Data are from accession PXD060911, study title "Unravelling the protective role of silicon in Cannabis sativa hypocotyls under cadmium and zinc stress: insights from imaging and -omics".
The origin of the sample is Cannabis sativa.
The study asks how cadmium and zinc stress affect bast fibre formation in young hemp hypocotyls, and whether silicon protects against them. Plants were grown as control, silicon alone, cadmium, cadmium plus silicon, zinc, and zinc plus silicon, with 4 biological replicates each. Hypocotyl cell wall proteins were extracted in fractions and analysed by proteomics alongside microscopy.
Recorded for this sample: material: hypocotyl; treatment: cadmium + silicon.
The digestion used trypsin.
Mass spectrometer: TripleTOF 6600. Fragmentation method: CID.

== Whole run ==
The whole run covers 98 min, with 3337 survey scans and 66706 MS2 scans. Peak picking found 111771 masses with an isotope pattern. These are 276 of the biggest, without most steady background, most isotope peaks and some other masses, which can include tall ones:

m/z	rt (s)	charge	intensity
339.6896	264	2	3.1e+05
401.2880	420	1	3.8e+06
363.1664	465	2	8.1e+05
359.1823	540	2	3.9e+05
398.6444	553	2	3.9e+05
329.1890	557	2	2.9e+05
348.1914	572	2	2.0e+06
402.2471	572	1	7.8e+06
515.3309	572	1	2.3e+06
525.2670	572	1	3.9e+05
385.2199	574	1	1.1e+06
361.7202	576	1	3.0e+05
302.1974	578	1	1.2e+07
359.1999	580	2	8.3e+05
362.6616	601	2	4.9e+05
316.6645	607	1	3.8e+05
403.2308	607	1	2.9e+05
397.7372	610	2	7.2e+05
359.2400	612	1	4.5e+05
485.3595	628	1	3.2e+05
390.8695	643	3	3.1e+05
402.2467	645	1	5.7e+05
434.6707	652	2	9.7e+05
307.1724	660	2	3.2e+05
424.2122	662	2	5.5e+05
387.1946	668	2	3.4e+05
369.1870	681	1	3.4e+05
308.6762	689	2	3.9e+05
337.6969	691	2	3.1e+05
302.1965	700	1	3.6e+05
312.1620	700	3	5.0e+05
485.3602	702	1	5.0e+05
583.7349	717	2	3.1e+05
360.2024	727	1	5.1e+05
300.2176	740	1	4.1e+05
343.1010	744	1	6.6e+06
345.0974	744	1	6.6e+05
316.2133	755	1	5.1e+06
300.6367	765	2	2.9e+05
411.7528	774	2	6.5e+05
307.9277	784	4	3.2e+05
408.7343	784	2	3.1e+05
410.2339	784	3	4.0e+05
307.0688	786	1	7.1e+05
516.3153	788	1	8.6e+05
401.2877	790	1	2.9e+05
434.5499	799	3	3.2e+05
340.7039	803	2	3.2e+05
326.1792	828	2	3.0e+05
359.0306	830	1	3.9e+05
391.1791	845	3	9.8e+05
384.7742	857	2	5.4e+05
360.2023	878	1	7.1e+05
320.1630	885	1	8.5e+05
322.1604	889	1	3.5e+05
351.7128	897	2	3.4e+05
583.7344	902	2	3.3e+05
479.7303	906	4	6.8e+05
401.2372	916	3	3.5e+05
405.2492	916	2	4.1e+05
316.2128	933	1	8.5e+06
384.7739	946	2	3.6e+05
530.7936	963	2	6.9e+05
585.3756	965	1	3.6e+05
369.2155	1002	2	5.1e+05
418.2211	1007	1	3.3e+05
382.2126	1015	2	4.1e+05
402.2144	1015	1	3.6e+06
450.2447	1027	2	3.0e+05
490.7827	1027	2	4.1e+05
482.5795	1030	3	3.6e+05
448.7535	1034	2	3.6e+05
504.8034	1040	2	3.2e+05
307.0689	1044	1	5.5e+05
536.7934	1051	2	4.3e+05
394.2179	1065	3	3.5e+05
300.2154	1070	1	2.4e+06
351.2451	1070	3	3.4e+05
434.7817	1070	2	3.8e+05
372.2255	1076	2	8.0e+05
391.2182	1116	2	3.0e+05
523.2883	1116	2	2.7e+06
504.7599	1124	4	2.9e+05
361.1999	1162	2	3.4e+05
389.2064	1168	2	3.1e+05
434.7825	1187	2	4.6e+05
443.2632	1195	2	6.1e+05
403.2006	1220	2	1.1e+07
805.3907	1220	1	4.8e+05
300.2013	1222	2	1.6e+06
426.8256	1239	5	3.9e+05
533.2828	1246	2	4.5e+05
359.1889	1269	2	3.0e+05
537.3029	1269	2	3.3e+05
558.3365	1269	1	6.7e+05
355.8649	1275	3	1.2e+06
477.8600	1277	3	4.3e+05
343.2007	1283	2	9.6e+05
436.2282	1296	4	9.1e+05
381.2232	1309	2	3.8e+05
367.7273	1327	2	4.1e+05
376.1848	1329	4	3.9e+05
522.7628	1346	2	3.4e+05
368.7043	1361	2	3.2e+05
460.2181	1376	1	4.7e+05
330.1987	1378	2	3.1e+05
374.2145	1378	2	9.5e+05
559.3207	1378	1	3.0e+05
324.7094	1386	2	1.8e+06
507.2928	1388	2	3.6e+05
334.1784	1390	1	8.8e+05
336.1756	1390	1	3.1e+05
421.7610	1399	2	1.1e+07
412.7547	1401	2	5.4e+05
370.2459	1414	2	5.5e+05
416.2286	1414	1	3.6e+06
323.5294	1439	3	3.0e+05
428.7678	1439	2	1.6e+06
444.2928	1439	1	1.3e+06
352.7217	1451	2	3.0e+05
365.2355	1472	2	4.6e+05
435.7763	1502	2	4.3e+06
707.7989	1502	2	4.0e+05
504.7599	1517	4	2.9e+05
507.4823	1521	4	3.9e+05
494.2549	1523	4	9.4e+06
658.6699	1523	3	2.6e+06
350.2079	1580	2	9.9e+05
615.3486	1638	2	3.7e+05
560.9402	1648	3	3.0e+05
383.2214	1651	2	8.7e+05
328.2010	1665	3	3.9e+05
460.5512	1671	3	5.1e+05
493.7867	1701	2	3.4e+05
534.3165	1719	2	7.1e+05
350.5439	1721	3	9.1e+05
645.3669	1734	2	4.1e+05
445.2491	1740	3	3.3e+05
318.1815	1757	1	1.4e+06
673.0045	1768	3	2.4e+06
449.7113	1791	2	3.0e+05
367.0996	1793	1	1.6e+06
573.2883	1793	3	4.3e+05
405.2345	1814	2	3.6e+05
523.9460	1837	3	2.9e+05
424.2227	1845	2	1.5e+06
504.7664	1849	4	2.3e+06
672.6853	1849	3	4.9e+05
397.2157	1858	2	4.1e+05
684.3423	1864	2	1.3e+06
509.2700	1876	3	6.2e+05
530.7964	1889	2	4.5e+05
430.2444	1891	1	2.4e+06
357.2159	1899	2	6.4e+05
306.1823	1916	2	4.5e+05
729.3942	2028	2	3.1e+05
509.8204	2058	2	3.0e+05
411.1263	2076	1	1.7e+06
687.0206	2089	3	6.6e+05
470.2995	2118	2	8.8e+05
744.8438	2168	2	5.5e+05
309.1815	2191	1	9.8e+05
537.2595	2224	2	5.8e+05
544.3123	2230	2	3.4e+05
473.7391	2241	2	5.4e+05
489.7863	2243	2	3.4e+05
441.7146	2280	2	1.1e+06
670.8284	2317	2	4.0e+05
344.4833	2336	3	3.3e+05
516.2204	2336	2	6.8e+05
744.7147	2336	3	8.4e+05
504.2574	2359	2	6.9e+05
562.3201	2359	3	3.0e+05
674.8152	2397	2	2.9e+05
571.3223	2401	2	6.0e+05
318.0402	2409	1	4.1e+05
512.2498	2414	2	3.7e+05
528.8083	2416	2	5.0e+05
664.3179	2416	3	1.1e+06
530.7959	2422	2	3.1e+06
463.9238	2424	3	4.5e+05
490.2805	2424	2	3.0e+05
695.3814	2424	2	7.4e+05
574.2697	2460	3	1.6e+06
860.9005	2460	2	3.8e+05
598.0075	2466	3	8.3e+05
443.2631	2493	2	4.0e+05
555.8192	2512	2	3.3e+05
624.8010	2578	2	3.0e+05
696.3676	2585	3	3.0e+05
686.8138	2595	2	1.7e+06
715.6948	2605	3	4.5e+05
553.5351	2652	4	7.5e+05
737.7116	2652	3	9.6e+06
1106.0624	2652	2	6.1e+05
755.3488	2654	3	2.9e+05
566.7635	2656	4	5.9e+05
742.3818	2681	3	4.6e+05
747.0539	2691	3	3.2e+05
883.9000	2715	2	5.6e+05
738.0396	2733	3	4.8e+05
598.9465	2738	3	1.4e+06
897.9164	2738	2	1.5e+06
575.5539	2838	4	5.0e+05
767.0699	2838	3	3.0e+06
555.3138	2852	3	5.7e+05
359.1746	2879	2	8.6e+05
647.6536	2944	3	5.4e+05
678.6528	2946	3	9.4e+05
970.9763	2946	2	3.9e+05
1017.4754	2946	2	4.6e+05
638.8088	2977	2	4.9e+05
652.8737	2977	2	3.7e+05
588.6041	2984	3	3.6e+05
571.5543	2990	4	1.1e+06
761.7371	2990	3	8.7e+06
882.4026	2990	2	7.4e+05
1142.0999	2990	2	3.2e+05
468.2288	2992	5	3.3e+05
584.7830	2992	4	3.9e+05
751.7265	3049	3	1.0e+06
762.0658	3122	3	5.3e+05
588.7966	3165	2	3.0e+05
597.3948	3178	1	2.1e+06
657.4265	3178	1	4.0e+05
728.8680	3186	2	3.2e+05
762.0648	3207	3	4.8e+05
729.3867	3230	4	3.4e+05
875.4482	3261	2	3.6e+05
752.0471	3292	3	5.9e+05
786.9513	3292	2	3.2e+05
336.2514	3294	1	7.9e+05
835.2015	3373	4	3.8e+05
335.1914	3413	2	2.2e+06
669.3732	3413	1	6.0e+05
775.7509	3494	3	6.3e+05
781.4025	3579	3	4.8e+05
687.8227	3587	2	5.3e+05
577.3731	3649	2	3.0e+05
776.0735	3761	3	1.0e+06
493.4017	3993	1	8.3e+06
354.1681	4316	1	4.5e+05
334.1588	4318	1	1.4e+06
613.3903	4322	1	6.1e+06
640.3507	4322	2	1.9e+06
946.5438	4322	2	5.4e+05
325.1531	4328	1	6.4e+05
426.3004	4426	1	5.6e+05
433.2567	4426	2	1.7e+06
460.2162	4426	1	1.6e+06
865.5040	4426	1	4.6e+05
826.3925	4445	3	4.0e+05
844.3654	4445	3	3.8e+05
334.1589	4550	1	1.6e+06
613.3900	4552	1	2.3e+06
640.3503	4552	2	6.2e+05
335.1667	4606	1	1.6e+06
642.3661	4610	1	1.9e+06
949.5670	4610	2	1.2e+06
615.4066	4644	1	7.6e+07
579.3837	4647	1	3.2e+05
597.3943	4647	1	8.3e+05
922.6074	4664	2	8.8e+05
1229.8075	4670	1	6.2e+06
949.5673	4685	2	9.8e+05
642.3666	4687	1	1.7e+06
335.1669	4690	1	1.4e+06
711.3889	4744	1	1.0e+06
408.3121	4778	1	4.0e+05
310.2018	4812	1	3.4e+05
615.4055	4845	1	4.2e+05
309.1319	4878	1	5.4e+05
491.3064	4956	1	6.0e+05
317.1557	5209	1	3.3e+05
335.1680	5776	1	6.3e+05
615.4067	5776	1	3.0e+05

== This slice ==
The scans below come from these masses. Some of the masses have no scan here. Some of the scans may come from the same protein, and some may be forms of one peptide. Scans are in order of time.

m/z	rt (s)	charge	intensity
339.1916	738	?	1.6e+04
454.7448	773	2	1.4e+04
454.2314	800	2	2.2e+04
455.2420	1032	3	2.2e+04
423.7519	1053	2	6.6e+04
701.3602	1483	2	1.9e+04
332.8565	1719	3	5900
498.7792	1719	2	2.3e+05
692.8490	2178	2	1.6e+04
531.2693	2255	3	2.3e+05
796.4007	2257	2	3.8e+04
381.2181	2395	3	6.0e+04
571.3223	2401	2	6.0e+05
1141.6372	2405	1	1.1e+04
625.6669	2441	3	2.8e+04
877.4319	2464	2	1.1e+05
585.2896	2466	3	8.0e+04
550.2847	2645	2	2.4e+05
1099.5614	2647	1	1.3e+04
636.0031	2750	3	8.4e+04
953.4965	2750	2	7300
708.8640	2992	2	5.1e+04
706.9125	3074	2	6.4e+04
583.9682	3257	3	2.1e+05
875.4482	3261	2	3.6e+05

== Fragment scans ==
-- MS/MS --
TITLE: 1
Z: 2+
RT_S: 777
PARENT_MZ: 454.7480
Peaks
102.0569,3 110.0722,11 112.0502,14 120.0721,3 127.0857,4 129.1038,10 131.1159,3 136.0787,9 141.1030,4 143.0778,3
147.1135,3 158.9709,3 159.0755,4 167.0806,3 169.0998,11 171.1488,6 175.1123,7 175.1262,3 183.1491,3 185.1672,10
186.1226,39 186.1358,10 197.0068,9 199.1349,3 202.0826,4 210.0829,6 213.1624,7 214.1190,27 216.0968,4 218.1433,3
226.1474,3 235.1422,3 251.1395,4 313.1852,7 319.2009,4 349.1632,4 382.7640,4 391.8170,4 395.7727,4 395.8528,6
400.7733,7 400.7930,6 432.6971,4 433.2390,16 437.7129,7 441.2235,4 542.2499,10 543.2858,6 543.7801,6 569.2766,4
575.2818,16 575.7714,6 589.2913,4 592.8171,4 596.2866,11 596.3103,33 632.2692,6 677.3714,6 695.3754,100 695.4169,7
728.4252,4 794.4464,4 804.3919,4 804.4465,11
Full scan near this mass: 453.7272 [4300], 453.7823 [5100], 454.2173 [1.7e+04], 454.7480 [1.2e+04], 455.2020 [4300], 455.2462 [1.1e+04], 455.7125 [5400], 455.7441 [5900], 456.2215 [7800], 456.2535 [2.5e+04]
Proposed peptide: NVVYNTAK [secure, 99%]
From: Beta-galactosidase (A0A803PWN7)
Assignments: y6 (695.38); a2 (186.12); y5 (596.31); b2 (214.12); y4 (433.24); y1-H2O (129.10); immonium Y (136.08); b3 (313.19); y6-H2O (677.37); internal NT (216.10); y3 (319.20); y7 (794.45); y1 (147.11)

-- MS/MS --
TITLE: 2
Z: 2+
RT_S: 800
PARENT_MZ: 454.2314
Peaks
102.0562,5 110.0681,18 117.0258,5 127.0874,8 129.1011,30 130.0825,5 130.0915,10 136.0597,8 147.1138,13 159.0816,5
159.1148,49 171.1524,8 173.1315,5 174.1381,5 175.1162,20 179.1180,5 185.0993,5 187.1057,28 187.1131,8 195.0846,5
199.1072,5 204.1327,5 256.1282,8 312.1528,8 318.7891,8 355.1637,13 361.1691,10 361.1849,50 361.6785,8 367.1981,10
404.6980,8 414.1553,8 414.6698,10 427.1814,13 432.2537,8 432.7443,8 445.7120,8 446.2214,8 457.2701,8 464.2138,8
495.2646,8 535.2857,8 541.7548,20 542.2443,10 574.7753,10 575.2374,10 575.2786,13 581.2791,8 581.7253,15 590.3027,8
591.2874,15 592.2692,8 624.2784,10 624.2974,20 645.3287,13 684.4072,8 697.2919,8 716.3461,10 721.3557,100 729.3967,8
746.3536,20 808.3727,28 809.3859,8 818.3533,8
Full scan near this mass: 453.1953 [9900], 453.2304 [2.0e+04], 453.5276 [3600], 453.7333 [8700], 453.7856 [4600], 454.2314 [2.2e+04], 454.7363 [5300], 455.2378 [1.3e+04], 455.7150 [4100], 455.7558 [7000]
Proposed peptide: VSPEQYGK [secure, 99%]
From: Heparanase-like protein 1 (G4B88_027889, A0A7J6I7W6)
Assignments: y6 (721.36); y6²⁺ (361.18); a2 (159.11); y1-H2O (129.10); b2 (187.11); y7 (808.37); y5 (624.30); y1 (147.11); internal PEQ (355.16); y3 (367.20); y7²⁺ (404.70); precursor-NH3²⁺ (445.71); y4 (495.26); immonium E (102.06); y2 (204.13)

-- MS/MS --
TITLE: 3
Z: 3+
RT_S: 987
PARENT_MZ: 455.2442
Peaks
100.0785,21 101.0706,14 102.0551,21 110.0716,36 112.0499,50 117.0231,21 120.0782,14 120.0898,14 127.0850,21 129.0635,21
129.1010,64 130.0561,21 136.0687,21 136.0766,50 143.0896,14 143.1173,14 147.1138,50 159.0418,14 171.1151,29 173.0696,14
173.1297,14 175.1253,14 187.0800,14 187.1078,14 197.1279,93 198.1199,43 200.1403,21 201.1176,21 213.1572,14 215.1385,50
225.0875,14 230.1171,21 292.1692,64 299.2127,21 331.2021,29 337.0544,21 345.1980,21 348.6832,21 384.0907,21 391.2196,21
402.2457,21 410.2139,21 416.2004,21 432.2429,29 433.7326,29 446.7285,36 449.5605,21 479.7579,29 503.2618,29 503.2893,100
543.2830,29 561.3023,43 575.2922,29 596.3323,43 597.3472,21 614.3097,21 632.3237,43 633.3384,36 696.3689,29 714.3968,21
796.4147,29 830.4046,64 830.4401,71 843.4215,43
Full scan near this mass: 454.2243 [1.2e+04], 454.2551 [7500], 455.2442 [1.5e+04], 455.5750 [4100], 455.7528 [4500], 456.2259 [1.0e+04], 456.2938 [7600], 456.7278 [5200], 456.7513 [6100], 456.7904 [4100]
Proposed peptide: ELYKPTEATSPK [secure, 99%]
From: FAS1 domain-containing protein (LOC115700491, A0AB40EB65)
Assignments: y5 (503.29); y8 (830.44); immonium Y (136.08); y1 (147.11); a2 (215.14); y10²⁺ (561.30); y6 (632.32); b7-H2O (843.42); y3 (331.20); y4 (432.24); y9²⁺ (479.76); a1 (102.06); precursor-NH3³⁺ (449.56); b5-NH3 (614.31); b6-H2O (714.40)

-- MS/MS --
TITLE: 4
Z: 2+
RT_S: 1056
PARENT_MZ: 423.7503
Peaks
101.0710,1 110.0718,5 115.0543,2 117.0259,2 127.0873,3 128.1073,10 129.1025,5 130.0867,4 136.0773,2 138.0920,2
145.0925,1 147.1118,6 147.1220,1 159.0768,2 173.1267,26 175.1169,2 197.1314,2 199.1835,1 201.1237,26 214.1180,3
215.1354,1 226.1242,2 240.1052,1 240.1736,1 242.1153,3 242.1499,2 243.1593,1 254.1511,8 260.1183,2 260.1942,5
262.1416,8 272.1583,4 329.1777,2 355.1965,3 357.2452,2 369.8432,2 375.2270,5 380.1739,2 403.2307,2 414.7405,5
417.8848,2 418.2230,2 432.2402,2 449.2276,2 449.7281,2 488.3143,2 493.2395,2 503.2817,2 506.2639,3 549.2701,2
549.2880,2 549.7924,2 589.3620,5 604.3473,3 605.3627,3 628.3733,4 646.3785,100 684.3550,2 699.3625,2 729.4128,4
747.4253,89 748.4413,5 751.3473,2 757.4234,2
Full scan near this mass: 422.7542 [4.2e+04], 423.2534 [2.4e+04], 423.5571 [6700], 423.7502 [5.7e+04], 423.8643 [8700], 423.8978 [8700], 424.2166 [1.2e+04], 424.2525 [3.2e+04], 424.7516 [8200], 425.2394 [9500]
Proposed peptide: VTGTLIDK [secure, 99%]
From: FAS1 domain-containing protein (LOC115700491, A0AB40EB65)
Assignments: y6 (646.38); y7 (747.43); a2 (173.13); b2 (201.12); y2 (262.14); y1 (147.11); y5 (589.36); y3 (375.23); precursor-H2O²⁺ (414.74); y1-H2O (129.10); y6-H2O (628.37); y7-H2O (729.41); y1-NH3 (130.09); internal TG (159.08); y4 (488.31)

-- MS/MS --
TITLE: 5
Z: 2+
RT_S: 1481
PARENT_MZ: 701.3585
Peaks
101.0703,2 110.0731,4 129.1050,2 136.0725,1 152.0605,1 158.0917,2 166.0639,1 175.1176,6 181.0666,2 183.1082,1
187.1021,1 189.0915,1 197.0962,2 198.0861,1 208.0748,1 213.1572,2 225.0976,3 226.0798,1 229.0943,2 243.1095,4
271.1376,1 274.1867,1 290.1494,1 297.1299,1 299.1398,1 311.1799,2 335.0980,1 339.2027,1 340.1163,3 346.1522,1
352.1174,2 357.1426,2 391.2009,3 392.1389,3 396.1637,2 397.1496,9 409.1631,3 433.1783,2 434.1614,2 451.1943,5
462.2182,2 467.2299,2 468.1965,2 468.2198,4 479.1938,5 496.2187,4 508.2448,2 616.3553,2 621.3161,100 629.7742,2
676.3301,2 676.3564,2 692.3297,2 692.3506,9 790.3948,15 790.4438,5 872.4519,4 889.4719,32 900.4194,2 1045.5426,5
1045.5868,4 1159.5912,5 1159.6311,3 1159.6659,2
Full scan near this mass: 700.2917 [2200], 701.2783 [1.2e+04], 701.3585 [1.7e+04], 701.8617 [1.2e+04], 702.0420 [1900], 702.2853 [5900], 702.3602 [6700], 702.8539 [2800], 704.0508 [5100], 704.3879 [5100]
Proposed peptide: QNNGVVNTLATDR [secure, 99%]
From: FAS1 domain-containing protein (LOC115700491, A0AB40EB65)
Assignments: y8 (889.47); y7 (790.39); b4-NH3 (397.15); precursor-H2O²⁺ (692.35); y1 (175.12); y11 (1159.59); b2 (243.11); y8-NH3 (872.45); b5-NH3 (496.22); b2-H2O (225.10); y3 (391.20); y1-NH3 (158.09); y6 (676.36); a1 (101.07); b4-H2O (396.16); b2-NH3 (226.08); internal NGV (271.14); y2 (290.15)

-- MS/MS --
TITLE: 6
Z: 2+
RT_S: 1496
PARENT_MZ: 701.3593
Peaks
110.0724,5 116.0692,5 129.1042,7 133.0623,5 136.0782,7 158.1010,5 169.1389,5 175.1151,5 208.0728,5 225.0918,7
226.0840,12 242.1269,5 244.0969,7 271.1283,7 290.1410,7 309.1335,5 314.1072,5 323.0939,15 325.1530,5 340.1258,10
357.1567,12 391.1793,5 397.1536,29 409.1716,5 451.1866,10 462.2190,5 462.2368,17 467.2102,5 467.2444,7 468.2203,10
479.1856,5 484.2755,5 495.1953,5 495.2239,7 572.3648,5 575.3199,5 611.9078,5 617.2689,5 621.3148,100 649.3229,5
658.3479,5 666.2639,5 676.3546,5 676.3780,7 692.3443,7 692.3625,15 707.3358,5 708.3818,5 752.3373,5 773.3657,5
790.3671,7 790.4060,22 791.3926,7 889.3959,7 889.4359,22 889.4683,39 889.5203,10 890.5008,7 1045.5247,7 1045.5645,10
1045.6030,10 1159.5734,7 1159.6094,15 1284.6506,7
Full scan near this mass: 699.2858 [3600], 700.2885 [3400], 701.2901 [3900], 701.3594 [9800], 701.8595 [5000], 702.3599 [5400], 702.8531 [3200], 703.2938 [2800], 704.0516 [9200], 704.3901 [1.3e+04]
The same precursor as scan 5 and at about the same time. Recurring here: that scan's y2, y6, y7, y8 and y11.
Proposed peptide: QNNGVVNTLATDR [secure, 99%]
From: FAS1 domain-containing protein (LOC115700491, A0AB40EB65)
Assignments: y8 (889.47); b4-NH3 (397.15); y7 (790.41); y4 (462.24); y11 (1159.61); b2-NH3 (226.08); b3 (357.16); b3-NH3 (340.13); y10 (1045.56); y2 (290.14); b5-H2O (495.22); precursor-H2O²⁺ (692.34); y5 (575.32); y6-H2O (658.35); y6 (676.35); y7-NH3 (773.37)

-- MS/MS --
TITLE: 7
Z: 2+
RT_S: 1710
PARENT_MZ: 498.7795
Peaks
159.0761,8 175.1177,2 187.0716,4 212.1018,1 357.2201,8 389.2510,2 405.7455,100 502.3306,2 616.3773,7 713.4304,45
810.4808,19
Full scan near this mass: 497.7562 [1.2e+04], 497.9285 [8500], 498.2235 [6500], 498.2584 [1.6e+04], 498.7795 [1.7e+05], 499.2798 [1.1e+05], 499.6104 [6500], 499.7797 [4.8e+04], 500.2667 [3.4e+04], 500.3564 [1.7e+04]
Proposed peptide: DAPPNLTLR [secure, 99%]
From: Peroxidase (LOC115708240, A0A803QU24)
Assignments: y7²⁺ (405.75); y6 (713.43); y7 (810.48); a2 (159.08); y6²⁺ (357.22); y5 (616.38); b2 (187.07); y3 (389.25); y4 (502.33); y1 (175.12); internal PN (212.10)

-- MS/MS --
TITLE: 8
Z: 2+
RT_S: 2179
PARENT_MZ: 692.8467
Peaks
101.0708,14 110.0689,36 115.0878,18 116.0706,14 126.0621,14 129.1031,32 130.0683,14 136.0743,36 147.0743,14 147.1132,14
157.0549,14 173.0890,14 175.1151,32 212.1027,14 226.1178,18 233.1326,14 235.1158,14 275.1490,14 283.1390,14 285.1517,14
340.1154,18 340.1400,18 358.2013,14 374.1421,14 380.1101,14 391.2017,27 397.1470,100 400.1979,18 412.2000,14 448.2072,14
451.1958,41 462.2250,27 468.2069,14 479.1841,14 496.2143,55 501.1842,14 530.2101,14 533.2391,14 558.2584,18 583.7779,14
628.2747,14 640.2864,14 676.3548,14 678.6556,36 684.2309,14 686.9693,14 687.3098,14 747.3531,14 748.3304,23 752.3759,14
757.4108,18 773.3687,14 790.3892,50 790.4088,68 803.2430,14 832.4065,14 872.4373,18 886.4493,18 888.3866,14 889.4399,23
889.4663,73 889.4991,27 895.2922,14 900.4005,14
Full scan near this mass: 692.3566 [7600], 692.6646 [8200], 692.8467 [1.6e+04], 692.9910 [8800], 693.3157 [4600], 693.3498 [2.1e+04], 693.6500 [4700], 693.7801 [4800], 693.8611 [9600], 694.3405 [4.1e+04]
Compared with scan 5, the neutral mass is about 17.02 Da lighter. Recurring here: scan 5's y6, y7 and y8.
Proposed peptide: (pyro)-QNNGVVNTLATDR [probable, 90%]
From: FAS1 domain-containing protein (LOC115700491, A0AB40EB65)
Assignments: b4 (397.15); y8 (889.47); y7 (790.41); b5 (496.21); y4 (462.23); y8-NH3 (872.44); immonium Q (101.07); b5-NH3 (479.18); y6 (676.35); y7-NH3 (773.37)

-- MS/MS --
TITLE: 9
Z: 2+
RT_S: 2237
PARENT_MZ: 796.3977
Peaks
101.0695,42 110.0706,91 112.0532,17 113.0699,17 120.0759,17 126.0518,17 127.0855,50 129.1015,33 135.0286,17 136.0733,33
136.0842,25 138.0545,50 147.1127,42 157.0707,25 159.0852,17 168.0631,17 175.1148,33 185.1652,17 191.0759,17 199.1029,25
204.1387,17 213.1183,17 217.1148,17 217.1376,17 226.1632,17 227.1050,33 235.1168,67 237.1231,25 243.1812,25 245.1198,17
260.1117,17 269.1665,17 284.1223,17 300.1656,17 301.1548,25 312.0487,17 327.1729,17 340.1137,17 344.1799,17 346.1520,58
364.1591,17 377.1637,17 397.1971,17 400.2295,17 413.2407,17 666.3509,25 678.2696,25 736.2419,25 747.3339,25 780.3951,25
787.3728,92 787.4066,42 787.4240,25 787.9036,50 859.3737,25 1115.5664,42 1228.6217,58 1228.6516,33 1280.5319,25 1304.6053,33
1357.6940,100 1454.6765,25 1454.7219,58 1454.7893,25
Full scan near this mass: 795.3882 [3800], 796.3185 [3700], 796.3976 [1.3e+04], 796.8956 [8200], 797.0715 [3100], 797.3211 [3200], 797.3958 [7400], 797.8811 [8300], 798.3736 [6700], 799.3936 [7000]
Proposed peptide: HPELSTFNQYLSR [secure, 99%]
From: FAS1 domain-containing protein (LOC115700491, A0AB40EB65)
Assignments: precursor-H2O²⁺ (787.37); immonium H (110.07); b2 (235.12); b3-H2O (346.15); y10 (1228.62); y12 (1454.72); immonium Q (101.07); immonium Y (136.07); y1 (175.11); y5 (666.35); y6 (780.40); y2-NH3 (245.12); b3 (364.16)

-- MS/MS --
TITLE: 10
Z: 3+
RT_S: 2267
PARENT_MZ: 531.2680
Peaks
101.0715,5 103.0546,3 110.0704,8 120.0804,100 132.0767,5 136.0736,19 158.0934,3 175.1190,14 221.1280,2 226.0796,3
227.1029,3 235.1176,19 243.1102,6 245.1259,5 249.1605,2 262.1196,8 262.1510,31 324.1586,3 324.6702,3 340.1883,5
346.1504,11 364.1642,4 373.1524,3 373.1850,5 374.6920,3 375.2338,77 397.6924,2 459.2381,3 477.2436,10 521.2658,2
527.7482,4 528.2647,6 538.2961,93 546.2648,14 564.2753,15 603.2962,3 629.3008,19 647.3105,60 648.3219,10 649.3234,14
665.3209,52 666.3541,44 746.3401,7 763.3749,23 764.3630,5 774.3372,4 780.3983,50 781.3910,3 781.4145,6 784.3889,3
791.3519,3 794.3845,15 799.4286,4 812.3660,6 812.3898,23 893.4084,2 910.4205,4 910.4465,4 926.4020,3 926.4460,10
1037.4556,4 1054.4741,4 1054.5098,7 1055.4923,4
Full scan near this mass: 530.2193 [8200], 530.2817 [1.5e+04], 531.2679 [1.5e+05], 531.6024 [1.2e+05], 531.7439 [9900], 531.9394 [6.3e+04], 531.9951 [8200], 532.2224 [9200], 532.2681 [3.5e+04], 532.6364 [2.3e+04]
The same neutral mass as scan 9, in a different charge state. The peaks in common include scan 9's b2, b3, y1, y5 and y6.
Proposed peptide: HPELSTFNQYLSR [secure, 99%]
From: FAS1 domain-containing protein (LOC115700491, A0AB40EB65)
Assignments: immonium F (120.08); y4 (538.30); y3 (375.23); b6-H2O (647.31); b6 (665.32); y6 (780.40); y5 (666.35); y2 (262.15); b7 (812.39); y6-NH3 (763.37); immonium Y (136.07); b2 (235.12); b7-H2O (794.38); b5 (564.28); b5-H2O (546.26); y5-NH3 (649.32); y1 (175.12); b3-H2O (346.15); b4 (477.24); internal FN (262.12); immonium H (110.07); internal NQ (243.11); internal PELST (528.26); immonium Q (101.07); y2-NH3 (245.13); internal PEL (340.19); b3 (364.16); b9²⁺ (527.75); y7-NH3 (910.45); b9-NH3 (1037.46); internal PE (227.10); y1-NH3 (158.09); b4-H2O (459.24); b6-H2O²⁺ (324.16); y4-NH3 (521.27); b7-H2O²⁺ (397.69)

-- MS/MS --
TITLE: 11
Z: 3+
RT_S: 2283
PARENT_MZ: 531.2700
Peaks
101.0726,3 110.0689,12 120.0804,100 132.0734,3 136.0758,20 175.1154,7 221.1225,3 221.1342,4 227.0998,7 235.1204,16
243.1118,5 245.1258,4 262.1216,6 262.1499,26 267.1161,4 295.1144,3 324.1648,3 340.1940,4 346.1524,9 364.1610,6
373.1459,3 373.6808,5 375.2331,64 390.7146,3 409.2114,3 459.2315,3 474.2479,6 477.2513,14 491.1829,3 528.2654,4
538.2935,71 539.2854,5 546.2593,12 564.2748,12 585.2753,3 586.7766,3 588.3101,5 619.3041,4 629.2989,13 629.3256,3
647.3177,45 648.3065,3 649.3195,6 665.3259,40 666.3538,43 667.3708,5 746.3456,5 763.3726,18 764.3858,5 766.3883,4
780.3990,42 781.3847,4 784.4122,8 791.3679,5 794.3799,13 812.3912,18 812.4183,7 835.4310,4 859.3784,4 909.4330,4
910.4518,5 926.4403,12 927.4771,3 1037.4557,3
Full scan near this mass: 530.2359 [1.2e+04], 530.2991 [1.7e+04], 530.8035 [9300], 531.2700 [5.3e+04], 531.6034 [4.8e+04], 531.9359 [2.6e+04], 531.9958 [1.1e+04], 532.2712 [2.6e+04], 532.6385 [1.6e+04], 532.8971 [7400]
The same precursor as scan 10 and at about the same time. Recurring here: that scan's b5, b6, b7, y2, y3, y4, y5 and y6.
Proposed peptide: HPELSTFNQYLSR [secure, 99%]
From: FAS1 domain-containing protein (LOC115700491, A0AB40EB65)
Assignments: immonium F (120.08); y4 (538.29); y3 (375.23); b6-H2O (647.32); y5 (666.35); y6 (780.40); b6 (665.33); y2 (262.15); immonium Y (136.08); b7 (812.39); y6-NH3 (763.37); b2 (235.12); b4 (477.25); b7-H2O (794.38); b5-H2O (546.26); immonium H (110.07); b5 (564.27); b8 (926.44); b3-H2O (346.15); b3 (364.16); y5-NH3 (649.32); y7-NH3 (910.45); y2-NH3 (245.13); internal PELST (528.27); b6-H2O²⁺ (324.16); y7 (927.48); b9-NH3 (1037.46); b4-H2O (459.23)

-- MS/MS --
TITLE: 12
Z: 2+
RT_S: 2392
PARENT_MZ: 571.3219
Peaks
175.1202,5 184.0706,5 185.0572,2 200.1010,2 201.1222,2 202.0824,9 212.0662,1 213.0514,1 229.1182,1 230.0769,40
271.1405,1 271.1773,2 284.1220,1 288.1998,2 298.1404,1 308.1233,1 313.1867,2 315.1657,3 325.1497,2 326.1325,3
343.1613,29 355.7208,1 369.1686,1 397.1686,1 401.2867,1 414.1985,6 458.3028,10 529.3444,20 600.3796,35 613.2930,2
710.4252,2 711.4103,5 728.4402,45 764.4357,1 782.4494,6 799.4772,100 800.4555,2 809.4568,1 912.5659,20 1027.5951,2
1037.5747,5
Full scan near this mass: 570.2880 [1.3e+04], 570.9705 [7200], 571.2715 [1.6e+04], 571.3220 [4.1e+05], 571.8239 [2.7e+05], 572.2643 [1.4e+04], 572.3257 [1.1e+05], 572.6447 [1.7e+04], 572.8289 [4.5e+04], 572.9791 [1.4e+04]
Proposed peptide: NDIAQAAGLLR [secure, 99%]
From: Peroxidase (LOC115708240, A0A803QU24)
Assignments: y8 (799.48); y7 (728.44); b2 (230.08); y6 (600.38); b3 (343.16); y9 (912.57); y5 (529.34); y4 (458.30); a2 (202.08); y8-NH3 (782.45); b4 (414.20); y1 (175.12); y7-NH3 (711.41); b3-NH3 (326.13); a3 (315.17); internal AQ (200.10); b3-H2O (325.15); y2 (288.20); y2-NH3 (271.18); internal IAQ (313.19); b6 (613.29); internal DI-CO (201.12); y10 (1027.60); y3 (401.29); internal AQA (271.14); b4-NH3 (397.17); b2-H2O (212.07); internal DI (229.12); b2-NH3 (213.05)

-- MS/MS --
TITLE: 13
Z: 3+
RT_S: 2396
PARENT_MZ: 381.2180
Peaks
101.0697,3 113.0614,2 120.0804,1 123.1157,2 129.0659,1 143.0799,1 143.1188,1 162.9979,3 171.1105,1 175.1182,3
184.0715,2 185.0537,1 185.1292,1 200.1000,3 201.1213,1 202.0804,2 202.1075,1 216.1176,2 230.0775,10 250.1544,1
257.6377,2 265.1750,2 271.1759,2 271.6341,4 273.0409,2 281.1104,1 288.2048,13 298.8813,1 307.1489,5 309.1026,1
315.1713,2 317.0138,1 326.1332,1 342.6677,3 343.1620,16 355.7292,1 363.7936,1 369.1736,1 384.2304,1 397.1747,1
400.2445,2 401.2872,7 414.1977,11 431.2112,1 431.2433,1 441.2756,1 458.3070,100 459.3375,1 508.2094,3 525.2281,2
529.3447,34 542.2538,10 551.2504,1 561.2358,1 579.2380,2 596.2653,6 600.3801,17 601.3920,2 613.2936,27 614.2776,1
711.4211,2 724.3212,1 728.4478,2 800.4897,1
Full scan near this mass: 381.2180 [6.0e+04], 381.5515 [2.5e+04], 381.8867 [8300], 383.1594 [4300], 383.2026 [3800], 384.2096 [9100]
The same neutral mass as scan 12, at another charge and at about the same time. The peaks in common include scan 12's b6, y1, y2, y3, y4, y5, y6 and y7.
Proposed peptide: NDIAQAAGLLR [secure, 99%]
From: Peroxidase (LOC115708240, A0A803QU24)
Assignments: y4 (458.31); y5 (529.34); b6 (613.29); y6 (600.38); b3 (343.16); y2 (288.20); b4 (414.20); b5 (542.25); b2 (230.08); y3 (401.29); b6-NH3 (596.27); y1 (175.12); immonium Q (101.07); b5-NH3 (525.23); y2-NH3 (271.18); a3 (315.17); y8²⁺ (400.24); a2 (202.08); y5²⁺ (265.18); y7-NH3 (711.42); y7 (728.45); internal AA (143.08); internal IA (185.13); b3-NH3 (326.13); y4-NH3 (441.28); b4-NH3 (397.17); b8-NH3 (724.32); internal AG (129.07)

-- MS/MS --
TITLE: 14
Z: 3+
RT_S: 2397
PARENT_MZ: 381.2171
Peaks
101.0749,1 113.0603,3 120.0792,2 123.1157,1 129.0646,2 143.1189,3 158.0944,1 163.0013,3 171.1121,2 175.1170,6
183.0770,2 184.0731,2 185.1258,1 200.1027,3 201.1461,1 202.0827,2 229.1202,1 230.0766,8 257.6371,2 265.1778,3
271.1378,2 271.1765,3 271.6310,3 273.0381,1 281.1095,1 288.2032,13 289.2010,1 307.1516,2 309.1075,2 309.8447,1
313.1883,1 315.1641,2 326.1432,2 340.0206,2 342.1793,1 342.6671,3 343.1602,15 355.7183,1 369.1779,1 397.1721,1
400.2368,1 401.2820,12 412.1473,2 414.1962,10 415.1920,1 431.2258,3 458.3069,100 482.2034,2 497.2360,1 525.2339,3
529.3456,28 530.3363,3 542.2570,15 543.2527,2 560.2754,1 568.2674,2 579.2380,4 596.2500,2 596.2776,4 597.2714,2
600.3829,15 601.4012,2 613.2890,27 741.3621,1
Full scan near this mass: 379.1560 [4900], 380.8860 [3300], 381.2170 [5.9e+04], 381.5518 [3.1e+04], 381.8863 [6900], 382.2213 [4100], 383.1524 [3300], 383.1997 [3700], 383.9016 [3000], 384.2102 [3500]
Same neutral mass as scan 12, at another charge and at about the same time. Shared peaks include scan 12's b4, b6, y1, y2, y3, y4, y5 and y6.
Proposed peptide: NDIAQAAGLLR [secure, 99%]
From: Peroxidase (LOC115708240, A0A803QU24)
Assignments: y4 (458.31); y5 (529.35); b6 (613.29); b5 (542.26); y6 (600.38); b3 (343.16); y2 (288.20); y3 (401.28); b4 (414.20); b2 (230.08); y1 (175.12); b6-NH3 (596.28); internal AQ (200.10); y5²⁺ (265.18); y2-NH3 (271.18); internal GL-CO (143.12); b5-NH3 (525.23); a3 (315.16); internal GL (171.11); internal AG (129.06); a2 (202.08); internal AQA (271.14); internal IA (185.13); y3²⁺ (201.15); b4-NH3 (397.17); y8²⁺ (400.24); b8 (741.36); y1-NH3 (158.09); internal IAQ (313.19)

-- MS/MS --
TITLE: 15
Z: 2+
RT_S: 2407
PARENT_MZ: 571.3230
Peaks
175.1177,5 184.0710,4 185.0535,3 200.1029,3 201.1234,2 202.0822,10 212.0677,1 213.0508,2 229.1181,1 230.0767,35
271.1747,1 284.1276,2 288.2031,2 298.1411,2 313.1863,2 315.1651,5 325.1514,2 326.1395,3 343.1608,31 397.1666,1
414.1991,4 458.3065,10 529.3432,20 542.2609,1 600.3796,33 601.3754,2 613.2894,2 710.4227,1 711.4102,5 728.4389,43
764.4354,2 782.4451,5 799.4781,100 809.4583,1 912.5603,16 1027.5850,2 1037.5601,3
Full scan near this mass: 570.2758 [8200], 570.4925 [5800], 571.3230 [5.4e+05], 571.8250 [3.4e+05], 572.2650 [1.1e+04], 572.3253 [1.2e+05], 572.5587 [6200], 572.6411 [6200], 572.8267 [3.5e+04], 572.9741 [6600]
Same neutral mass as scan 13, in a different charge state and at about the same time. The peaks in common include that scan's b5, b6, y1, y2, y4, y5, y6 and y7.
Proposed peptide: NDIAQAAGLLR [secure, 99%]
From: Peroxidase (LOC115708240, A0A803QU24)
Assignments: y8 (799.48); y7 (728.44); b2 (230.08); y6 (600.38); b3 (343.16); y5 (529.34); y9 (912.56); a2 (202.08); y4 (458.31); y8-NH3 (782.45); y7-NH3 (711.41); y1 (175.12); a3 (315.17); b4 (414.20); internal AQ (200.10); b3-H2O (325.15); y2 (288.20); b2-NH3 (213.05); internal IAQ (313.19); y10 (1027.59); internal DI-CO (201.12); b6 (613.29); b5 (542.26); b2-H2O (212.07); internal DI (229.12); b4-NH3 (397.17); y2-NH3 (271.17)

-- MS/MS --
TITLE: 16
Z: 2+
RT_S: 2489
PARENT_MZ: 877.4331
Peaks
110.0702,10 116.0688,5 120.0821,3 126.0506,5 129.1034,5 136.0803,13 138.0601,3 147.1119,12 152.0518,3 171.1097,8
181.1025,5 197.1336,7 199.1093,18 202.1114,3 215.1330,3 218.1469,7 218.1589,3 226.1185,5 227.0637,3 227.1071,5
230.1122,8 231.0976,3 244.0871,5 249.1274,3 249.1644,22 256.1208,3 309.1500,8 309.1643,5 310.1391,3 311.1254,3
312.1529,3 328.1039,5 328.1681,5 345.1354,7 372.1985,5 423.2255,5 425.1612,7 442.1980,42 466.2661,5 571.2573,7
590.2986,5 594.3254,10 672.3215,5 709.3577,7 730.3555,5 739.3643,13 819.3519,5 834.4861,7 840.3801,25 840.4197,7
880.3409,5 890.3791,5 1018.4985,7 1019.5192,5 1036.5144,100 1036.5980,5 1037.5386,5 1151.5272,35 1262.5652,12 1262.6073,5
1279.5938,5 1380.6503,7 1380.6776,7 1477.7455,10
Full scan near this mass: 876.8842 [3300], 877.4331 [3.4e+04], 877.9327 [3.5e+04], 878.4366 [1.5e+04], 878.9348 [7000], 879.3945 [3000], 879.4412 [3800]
Proposed peptide: LYPTQDPVMDQTFAK [secure, 99%]
From: Peroxidase (LOC115708240, A0A803QU24)
Assignments: y9 (1036.51); y10 (1151.53); y7 (840.38); a2 (249.16); internal PT (199.11); y13²⁺ (739.36); y1 (147.11); y11-NH3 (1262.57); y5 (594.33); internal TQ (230.11); y2 (218.15); internal PVMDQ (571.26); y6 (709.36); y9-H2O (1018.50); y12 (1380.65); y1-H2O (129.10); internal PVM (328.17); y4 (466.27); y13-H2O²⁺ (730.36); y11 (1279.59); immonium F (120.08); internal DPV (312.15)

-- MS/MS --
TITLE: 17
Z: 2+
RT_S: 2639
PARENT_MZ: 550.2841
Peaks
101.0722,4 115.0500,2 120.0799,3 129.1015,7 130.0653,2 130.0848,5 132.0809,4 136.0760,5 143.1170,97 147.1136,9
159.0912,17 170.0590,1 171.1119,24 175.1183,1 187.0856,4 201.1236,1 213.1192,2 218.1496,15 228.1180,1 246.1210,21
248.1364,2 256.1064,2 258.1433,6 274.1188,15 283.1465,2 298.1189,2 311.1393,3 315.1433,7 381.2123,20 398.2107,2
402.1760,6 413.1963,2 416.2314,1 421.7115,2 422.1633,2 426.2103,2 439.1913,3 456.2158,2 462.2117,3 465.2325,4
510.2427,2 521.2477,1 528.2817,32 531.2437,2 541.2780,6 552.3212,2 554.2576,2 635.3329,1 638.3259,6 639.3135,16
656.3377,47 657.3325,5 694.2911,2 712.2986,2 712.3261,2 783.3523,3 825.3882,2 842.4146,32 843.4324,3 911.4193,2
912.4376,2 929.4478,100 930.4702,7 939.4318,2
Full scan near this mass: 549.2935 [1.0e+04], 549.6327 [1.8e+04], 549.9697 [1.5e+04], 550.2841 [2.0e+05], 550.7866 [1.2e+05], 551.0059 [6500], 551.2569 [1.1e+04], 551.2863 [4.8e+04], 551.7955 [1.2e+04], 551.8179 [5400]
Proposed peptide: GLSWQFYAK [secure, 99%]
From: Peroxidase (LOC115708240, A0A803QU24)
Assignments: y7 (929.45); a2 (143.12); y5 (656.34); y4 (528.28); y6 (842.41); b2 (171.11); internal SW-CO (246.12); y3 (381.21); immonium W (159.09); y5-NH3 (639.31); internal SW (274.12); y2 (218.15); y1 (147.11); internal WQ (315.14); y1-H2O (129.10); b3 (258.14); precursor-H2O²⁺ (541.28); internal SWQ (402.18); y1-NH3 (130.08); immonium Y (136.08); y7²⁺ (465.23); immonium F (120.08); internal FY (311.14); internal WQF (462.21); internal SW-H2O (256.11); y6-NH3 (825.39); y6-NH3²⁺ (413.20); y6²⁺ (421.71); b4-H2O (426.21); y7-H2O²⁺ (456.22); y2-NH3 (201.12)

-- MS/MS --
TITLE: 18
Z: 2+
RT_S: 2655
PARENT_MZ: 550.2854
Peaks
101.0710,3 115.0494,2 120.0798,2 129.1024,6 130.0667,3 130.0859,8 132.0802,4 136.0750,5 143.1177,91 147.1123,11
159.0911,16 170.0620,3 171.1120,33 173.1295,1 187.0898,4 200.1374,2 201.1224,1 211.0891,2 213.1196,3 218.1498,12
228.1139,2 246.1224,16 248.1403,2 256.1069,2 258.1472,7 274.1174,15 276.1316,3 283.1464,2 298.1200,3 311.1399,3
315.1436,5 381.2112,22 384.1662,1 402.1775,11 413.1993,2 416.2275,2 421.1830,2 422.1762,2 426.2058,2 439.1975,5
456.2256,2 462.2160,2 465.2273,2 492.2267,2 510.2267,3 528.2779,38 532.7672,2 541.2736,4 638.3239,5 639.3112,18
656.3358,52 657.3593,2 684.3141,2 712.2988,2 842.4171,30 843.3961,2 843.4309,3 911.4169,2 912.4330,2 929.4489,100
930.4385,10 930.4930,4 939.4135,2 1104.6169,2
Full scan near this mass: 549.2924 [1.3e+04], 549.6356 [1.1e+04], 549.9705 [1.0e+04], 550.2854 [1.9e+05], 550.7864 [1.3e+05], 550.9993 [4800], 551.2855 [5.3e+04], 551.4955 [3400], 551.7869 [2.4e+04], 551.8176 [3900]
Same precursor as scan 17 and at about the same time. Recurring here: that scan's y1, y2, y3, y4, y5, y6, y7 and y7²⁺.
Proposed peptide: GLSWQFYAK [secure, 99%]
From: Peroxidase (LOC115708240, A0A803QU24)
Assignments: y7 (929.45); a2 (143.12); y5 (656.34); y4 (528.28); b2 (171.11); y6 (842.42); y3 (381.21); y5-NH3 (639.31); immonium W (159.09); internal SW-CO (246.12); internal SW (274.12); y2 (218.15); internal SWQ (402.18); y1 (147.11); y1-NH3 (130.09); b3 (258.15); y1-H2O (129.10); immonium Y (136.08); internal QFY (439.20); internal WQ (315.14); precursor-H2O²⁺ (541.27); internal QF (276.13); immonium Q (101.07); internal FY (311.14); y7²⁺ (465.23); immonium F (120.08); y7-H2O²⁺ (456.23); y2-H2O (200.14); internal QF-CO (248.14); internal SW-H2O (256.11); y6-NH3²⁺ (413.20); y2-NH3 (201.12); internal SWQ-H2O (384.17)

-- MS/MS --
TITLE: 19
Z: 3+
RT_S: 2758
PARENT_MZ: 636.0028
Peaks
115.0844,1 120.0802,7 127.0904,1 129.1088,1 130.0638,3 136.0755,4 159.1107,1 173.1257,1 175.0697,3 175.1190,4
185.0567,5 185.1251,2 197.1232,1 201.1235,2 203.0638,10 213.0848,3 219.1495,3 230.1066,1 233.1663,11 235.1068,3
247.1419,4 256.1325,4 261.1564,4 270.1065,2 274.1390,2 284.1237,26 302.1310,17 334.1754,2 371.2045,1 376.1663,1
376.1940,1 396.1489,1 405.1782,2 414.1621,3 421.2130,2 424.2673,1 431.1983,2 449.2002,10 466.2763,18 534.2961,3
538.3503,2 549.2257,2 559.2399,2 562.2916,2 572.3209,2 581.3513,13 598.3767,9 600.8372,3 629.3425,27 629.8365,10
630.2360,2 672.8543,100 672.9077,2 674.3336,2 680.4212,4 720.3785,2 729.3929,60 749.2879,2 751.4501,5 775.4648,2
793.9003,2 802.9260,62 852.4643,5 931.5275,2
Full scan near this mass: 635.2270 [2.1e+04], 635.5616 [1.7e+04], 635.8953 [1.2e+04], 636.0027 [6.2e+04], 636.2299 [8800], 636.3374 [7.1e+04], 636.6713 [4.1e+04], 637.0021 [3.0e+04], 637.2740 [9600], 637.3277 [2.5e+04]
Proposed peptide: DSVFLSGGPDYAVPLGRR [secure, 99%]
From: Peroxidase (LOC115708240, A0A803QU24)
Assignments: y13²⁺ (672.85); y15²⁺ (802.93); y14²⁺ (729.39); y12²⁺ (629.34); b3-H2O (284.12); y8²⁺ (466.28); b3 (302.13); y5-NH3 (581.35); b2 (203.06); b4 (449.20); y5 (598.38); immonium F (120.08); y7-NH3 (751.45); y16²⁺ (852.46); b2-H2O (185.06); y1 (175.12); internal VF (247.14); y6-NH3 (680.42); immonium Y (136.08); a2 (175.07); internal VF-CO (219.15); internal PD (213.08); internal YA (235.11); y11²⁺ (600.84); internal LS (201.12); y10²⁺ (572.32); y14-H2O²⁺ (720.38); internal GPD (270.11); a3 (274.14); internal SVF (334.18); b4-H2O (431.20); b5 (562.29); internal PLGR (424.27)

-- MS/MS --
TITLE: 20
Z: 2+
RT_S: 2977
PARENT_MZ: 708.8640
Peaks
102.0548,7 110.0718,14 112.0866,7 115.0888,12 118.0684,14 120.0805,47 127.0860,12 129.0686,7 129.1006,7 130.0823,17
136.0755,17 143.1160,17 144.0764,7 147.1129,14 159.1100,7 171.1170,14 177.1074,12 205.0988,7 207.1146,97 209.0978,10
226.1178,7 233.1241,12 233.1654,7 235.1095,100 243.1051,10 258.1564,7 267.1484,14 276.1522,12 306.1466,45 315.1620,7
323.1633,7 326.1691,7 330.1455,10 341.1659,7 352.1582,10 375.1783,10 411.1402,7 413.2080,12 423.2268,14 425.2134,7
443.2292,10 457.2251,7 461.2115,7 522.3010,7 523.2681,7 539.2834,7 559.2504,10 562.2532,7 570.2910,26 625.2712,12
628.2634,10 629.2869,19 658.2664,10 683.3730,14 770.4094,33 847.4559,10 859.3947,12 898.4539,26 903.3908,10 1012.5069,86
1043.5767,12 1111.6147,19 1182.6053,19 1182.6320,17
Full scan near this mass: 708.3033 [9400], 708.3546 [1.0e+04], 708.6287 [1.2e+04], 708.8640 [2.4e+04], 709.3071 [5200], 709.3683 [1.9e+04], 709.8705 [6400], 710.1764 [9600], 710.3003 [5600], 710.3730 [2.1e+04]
Proposed peptide: SFAVNQSLFFEK [secure, 99%]
From: a variant or close relative of Peroxidase (LOC115708240, A0A803QU24)
Assignments: b2 (235.11); a2 (207.11); y8 (1012.51); immonium F (120.08); b3 (306.15); y6 (770.41); y4 (570.29); y7 (898.45); y10 (1182.61); y1 (147.11); y3 (423.23); y5 (683.37); y2 (276.15); immonium E (102.05); y1-H2O (129.10)

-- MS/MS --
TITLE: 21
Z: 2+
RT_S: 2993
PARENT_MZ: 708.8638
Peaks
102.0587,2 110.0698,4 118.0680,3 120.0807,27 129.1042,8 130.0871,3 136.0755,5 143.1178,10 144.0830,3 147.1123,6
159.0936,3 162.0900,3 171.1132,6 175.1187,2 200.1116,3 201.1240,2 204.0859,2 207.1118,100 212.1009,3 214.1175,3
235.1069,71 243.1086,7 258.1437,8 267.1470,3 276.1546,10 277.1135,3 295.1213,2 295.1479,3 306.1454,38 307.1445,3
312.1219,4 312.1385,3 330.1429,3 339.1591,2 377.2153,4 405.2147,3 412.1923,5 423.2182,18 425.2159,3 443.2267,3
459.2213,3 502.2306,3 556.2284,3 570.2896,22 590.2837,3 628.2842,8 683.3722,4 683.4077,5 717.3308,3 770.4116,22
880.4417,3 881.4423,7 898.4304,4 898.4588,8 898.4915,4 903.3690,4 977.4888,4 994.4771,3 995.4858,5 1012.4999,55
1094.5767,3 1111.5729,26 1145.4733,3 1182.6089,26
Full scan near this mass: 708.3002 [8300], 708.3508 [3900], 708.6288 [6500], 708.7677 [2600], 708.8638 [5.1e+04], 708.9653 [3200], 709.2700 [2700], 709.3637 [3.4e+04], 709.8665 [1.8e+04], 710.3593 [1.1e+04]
The same precursor as scan 20 and at about the same time. Recurring here: that scan's y2, y3, y4, y5, y6, y7, y8 and y10.
Proposed peptide: SFAVNQSLFFEK [secure, 99%]
From: a variant or close relative of Peroxidase (LOC115708240, A0A803QU24)
Assignments: a2 (207.11); b2 (235.11); y8 (1012.50); b3 (306.15); immonium F (120.08); y10 (1182.61); y9 (1111.57); y4 (570.29); y6 (770.41); y3 (423.22); internal AV-CO (143.12); y2 (276.15); y2-H2O (258.14); y7 (898.46); internal NQ (243.11); y7-NH3 (881.44); y1 (147.11); internal AV (171.11); y8-NH3 (995.49); a4 (377.22); y5 (683.37); b4 (405.21); b5-NH3 (502.23); y1-NH3 (130.09); internal VN (214.12); y7-H2O (880.44); internal SL (201.12)

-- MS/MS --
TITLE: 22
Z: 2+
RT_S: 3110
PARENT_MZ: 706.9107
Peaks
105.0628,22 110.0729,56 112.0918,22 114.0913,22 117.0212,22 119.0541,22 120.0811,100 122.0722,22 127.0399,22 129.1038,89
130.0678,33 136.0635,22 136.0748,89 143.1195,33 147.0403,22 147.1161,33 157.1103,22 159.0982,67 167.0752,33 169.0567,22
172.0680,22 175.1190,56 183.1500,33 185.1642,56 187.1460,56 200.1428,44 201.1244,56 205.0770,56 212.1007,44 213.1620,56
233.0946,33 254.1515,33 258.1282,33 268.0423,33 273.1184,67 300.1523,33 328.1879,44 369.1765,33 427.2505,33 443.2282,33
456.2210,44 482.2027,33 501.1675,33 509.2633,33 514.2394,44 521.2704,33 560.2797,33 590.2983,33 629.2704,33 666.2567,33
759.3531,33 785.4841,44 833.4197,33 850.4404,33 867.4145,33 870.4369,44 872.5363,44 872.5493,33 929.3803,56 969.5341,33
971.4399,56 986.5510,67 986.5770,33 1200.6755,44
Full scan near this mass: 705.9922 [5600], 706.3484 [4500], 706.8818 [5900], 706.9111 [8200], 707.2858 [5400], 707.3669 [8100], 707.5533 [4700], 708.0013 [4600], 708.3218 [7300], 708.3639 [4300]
Proposed peptide: LVDVNSPLSIISR [secure, 99%]
From: Heparanase-like protein 1 (G4B88_027889, A0A7J6I7W6)
Assignments: y9 (986.55); y1 (175.12); a2 (185.16); b2 (213.16); b3 (328.19); y7 (785.48); y8 (872.54); y11 (1200.68); b4 (427.25); y9-NH3 (969.53); y1-H2O (157.11)

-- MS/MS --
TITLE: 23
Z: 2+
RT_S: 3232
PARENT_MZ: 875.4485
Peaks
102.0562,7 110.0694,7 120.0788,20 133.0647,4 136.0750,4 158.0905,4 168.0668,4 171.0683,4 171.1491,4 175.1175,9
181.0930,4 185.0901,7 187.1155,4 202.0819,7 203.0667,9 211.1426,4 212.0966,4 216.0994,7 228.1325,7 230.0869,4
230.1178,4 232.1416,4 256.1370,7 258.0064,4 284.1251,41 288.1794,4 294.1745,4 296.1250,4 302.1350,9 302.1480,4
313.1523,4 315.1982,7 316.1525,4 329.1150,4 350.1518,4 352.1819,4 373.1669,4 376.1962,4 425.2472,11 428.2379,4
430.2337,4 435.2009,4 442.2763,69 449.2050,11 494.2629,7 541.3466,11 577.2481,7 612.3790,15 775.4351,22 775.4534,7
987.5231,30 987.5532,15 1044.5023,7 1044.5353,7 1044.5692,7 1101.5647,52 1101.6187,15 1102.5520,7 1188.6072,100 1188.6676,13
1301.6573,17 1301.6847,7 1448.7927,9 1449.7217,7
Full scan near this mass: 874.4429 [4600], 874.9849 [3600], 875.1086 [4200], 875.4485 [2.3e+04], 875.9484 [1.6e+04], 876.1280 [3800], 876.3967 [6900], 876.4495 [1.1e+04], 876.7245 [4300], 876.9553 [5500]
Relative to scan 19, the neutral mass is about 156.10 Da lighter. The peaks in common include scan 19's b2, b3, b4 and y1. Shifted by that mass, divided by the ion's charge: that scan's y5 to 442.28 (y4 here), y10²⁺ to 494.26 (y9²⁺ here).
Proposed peptide: DSVFLSGGPDYAVPLGR [secure, 99%]
From: Peroxidase (LOC115708240, A0A803QU24)
Assignments: y12 (1188.61); y4 (442.28); y11 (1101.56); b3-H2O (284.13); y9 (987.52); immonium F (120.08); y6 (612.38); y4-NH3 (425.25); b4 (449.21); y5 (541.35); y1 (175.12); b2 (203.07); b3 (302.14); internal SGG (202.08); y9²⁺ (494.26); y7 (775.45); y10 (1044.54); y13 (1301.68); immonium Y (136.08); y1-NH3 (158.09); internal PL (211.14); y2 (232.14)

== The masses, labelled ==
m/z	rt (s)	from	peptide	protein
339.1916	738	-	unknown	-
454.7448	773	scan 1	NVVYNTAK	Beta-galactosidase (A0A803PWN7)
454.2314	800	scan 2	VSPEQYGK	Heparanase-like protein 1 (A0A7J6I7W6)
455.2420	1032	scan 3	ELYKPTEATSPK	FAS1 domain-containing protein (A0AB40EB65)
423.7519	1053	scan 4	VTGTLIDK	FAS1 domain-containing protein (A0AB40EB65)
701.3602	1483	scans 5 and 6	QNNGVVNTLATDR	FAS1 domain-containing protein (A0AB40EB65)
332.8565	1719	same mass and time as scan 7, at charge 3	DAPPNLTLR	Peroxidase (A0A803QU24)
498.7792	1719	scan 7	DAPPNLTLR	Peroxidase (A0A803QU24)
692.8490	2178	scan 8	(pyro)-QNNGVVNTLATDR	FAS1 domain-containing protein (A0AB40EB65)
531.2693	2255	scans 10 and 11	HPELSTFNQYLSR	FAS1 domain-containing protein (A0AB40EB65)
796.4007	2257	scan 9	HPELSTFNQYLSR	FAS1 domain-containing protein (A0AB40EB65)
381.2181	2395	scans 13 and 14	NDIAQAAGLLR	Peroxidase (A0A803QU24)
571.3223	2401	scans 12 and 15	NDIAQAAGLLR	Peroxidase (A0A803QU24)
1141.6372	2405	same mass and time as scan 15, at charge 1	NDIAQAAGLLR	Peroxidase (A0A803QU24)
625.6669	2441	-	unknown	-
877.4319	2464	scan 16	LYPTQDPVMDQTFAK	Peroxidase (A0A803QU24)
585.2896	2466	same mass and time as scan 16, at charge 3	LYPTQDPVMDQTFAK	Peroxidase (A0A803QU24)
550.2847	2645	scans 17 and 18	GLSWQFYAK	Peroxidase (A0A803QU24)
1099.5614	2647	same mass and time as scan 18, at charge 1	GLSWQFYAK	Peroxidase (A0A803QU24)
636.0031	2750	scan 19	DSVFLSGGPDYAVPLGRR	Peroxidase (A0A803QU24)
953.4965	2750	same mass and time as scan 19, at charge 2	DSVFLSGGPDYAVPLGRR	Peroxidase (A0A803QU24)
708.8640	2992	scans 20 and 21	SFAVNQSLFFEK	a variant or close relative of Peroxidase (A0A803QU24)
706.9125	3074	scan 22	LVDVNSPLSIISR	Heparanase-like protein 1 (A0A7J6I7W6)
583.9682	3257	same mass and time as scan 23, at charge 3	DSVFLSGGPDYAVPLGR	Peroxidase (A0A803QU24)
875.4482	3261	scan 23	DSVFLSGGPDYAVPLGR	Peroxidase (A0A803QU24)

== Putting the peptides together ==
- Scans 2 and 22: 2 peptides of Heparanase-like protein 1 (G4B88_027889, A0A7J6I7W6). These scans cover residues 227-234 and 532-544 of its 560 residues.
- Scans 3, 4, 5, 6, 8, 9, 10 and 11: 4 peptides of FAS1 domain-containing protein (LOC115700491, A0AB40EB65). These scans cover residues 33-45, 266-278, 304-311 and 327-338 of its 388 residues.
- Scans 7, 12, 13, 14, 15, 16, 17, 18, 19, 20, 21 and 23: 7 peptides of Peroxidase (LOC115708240, A0A803QU24) or of its close relatives.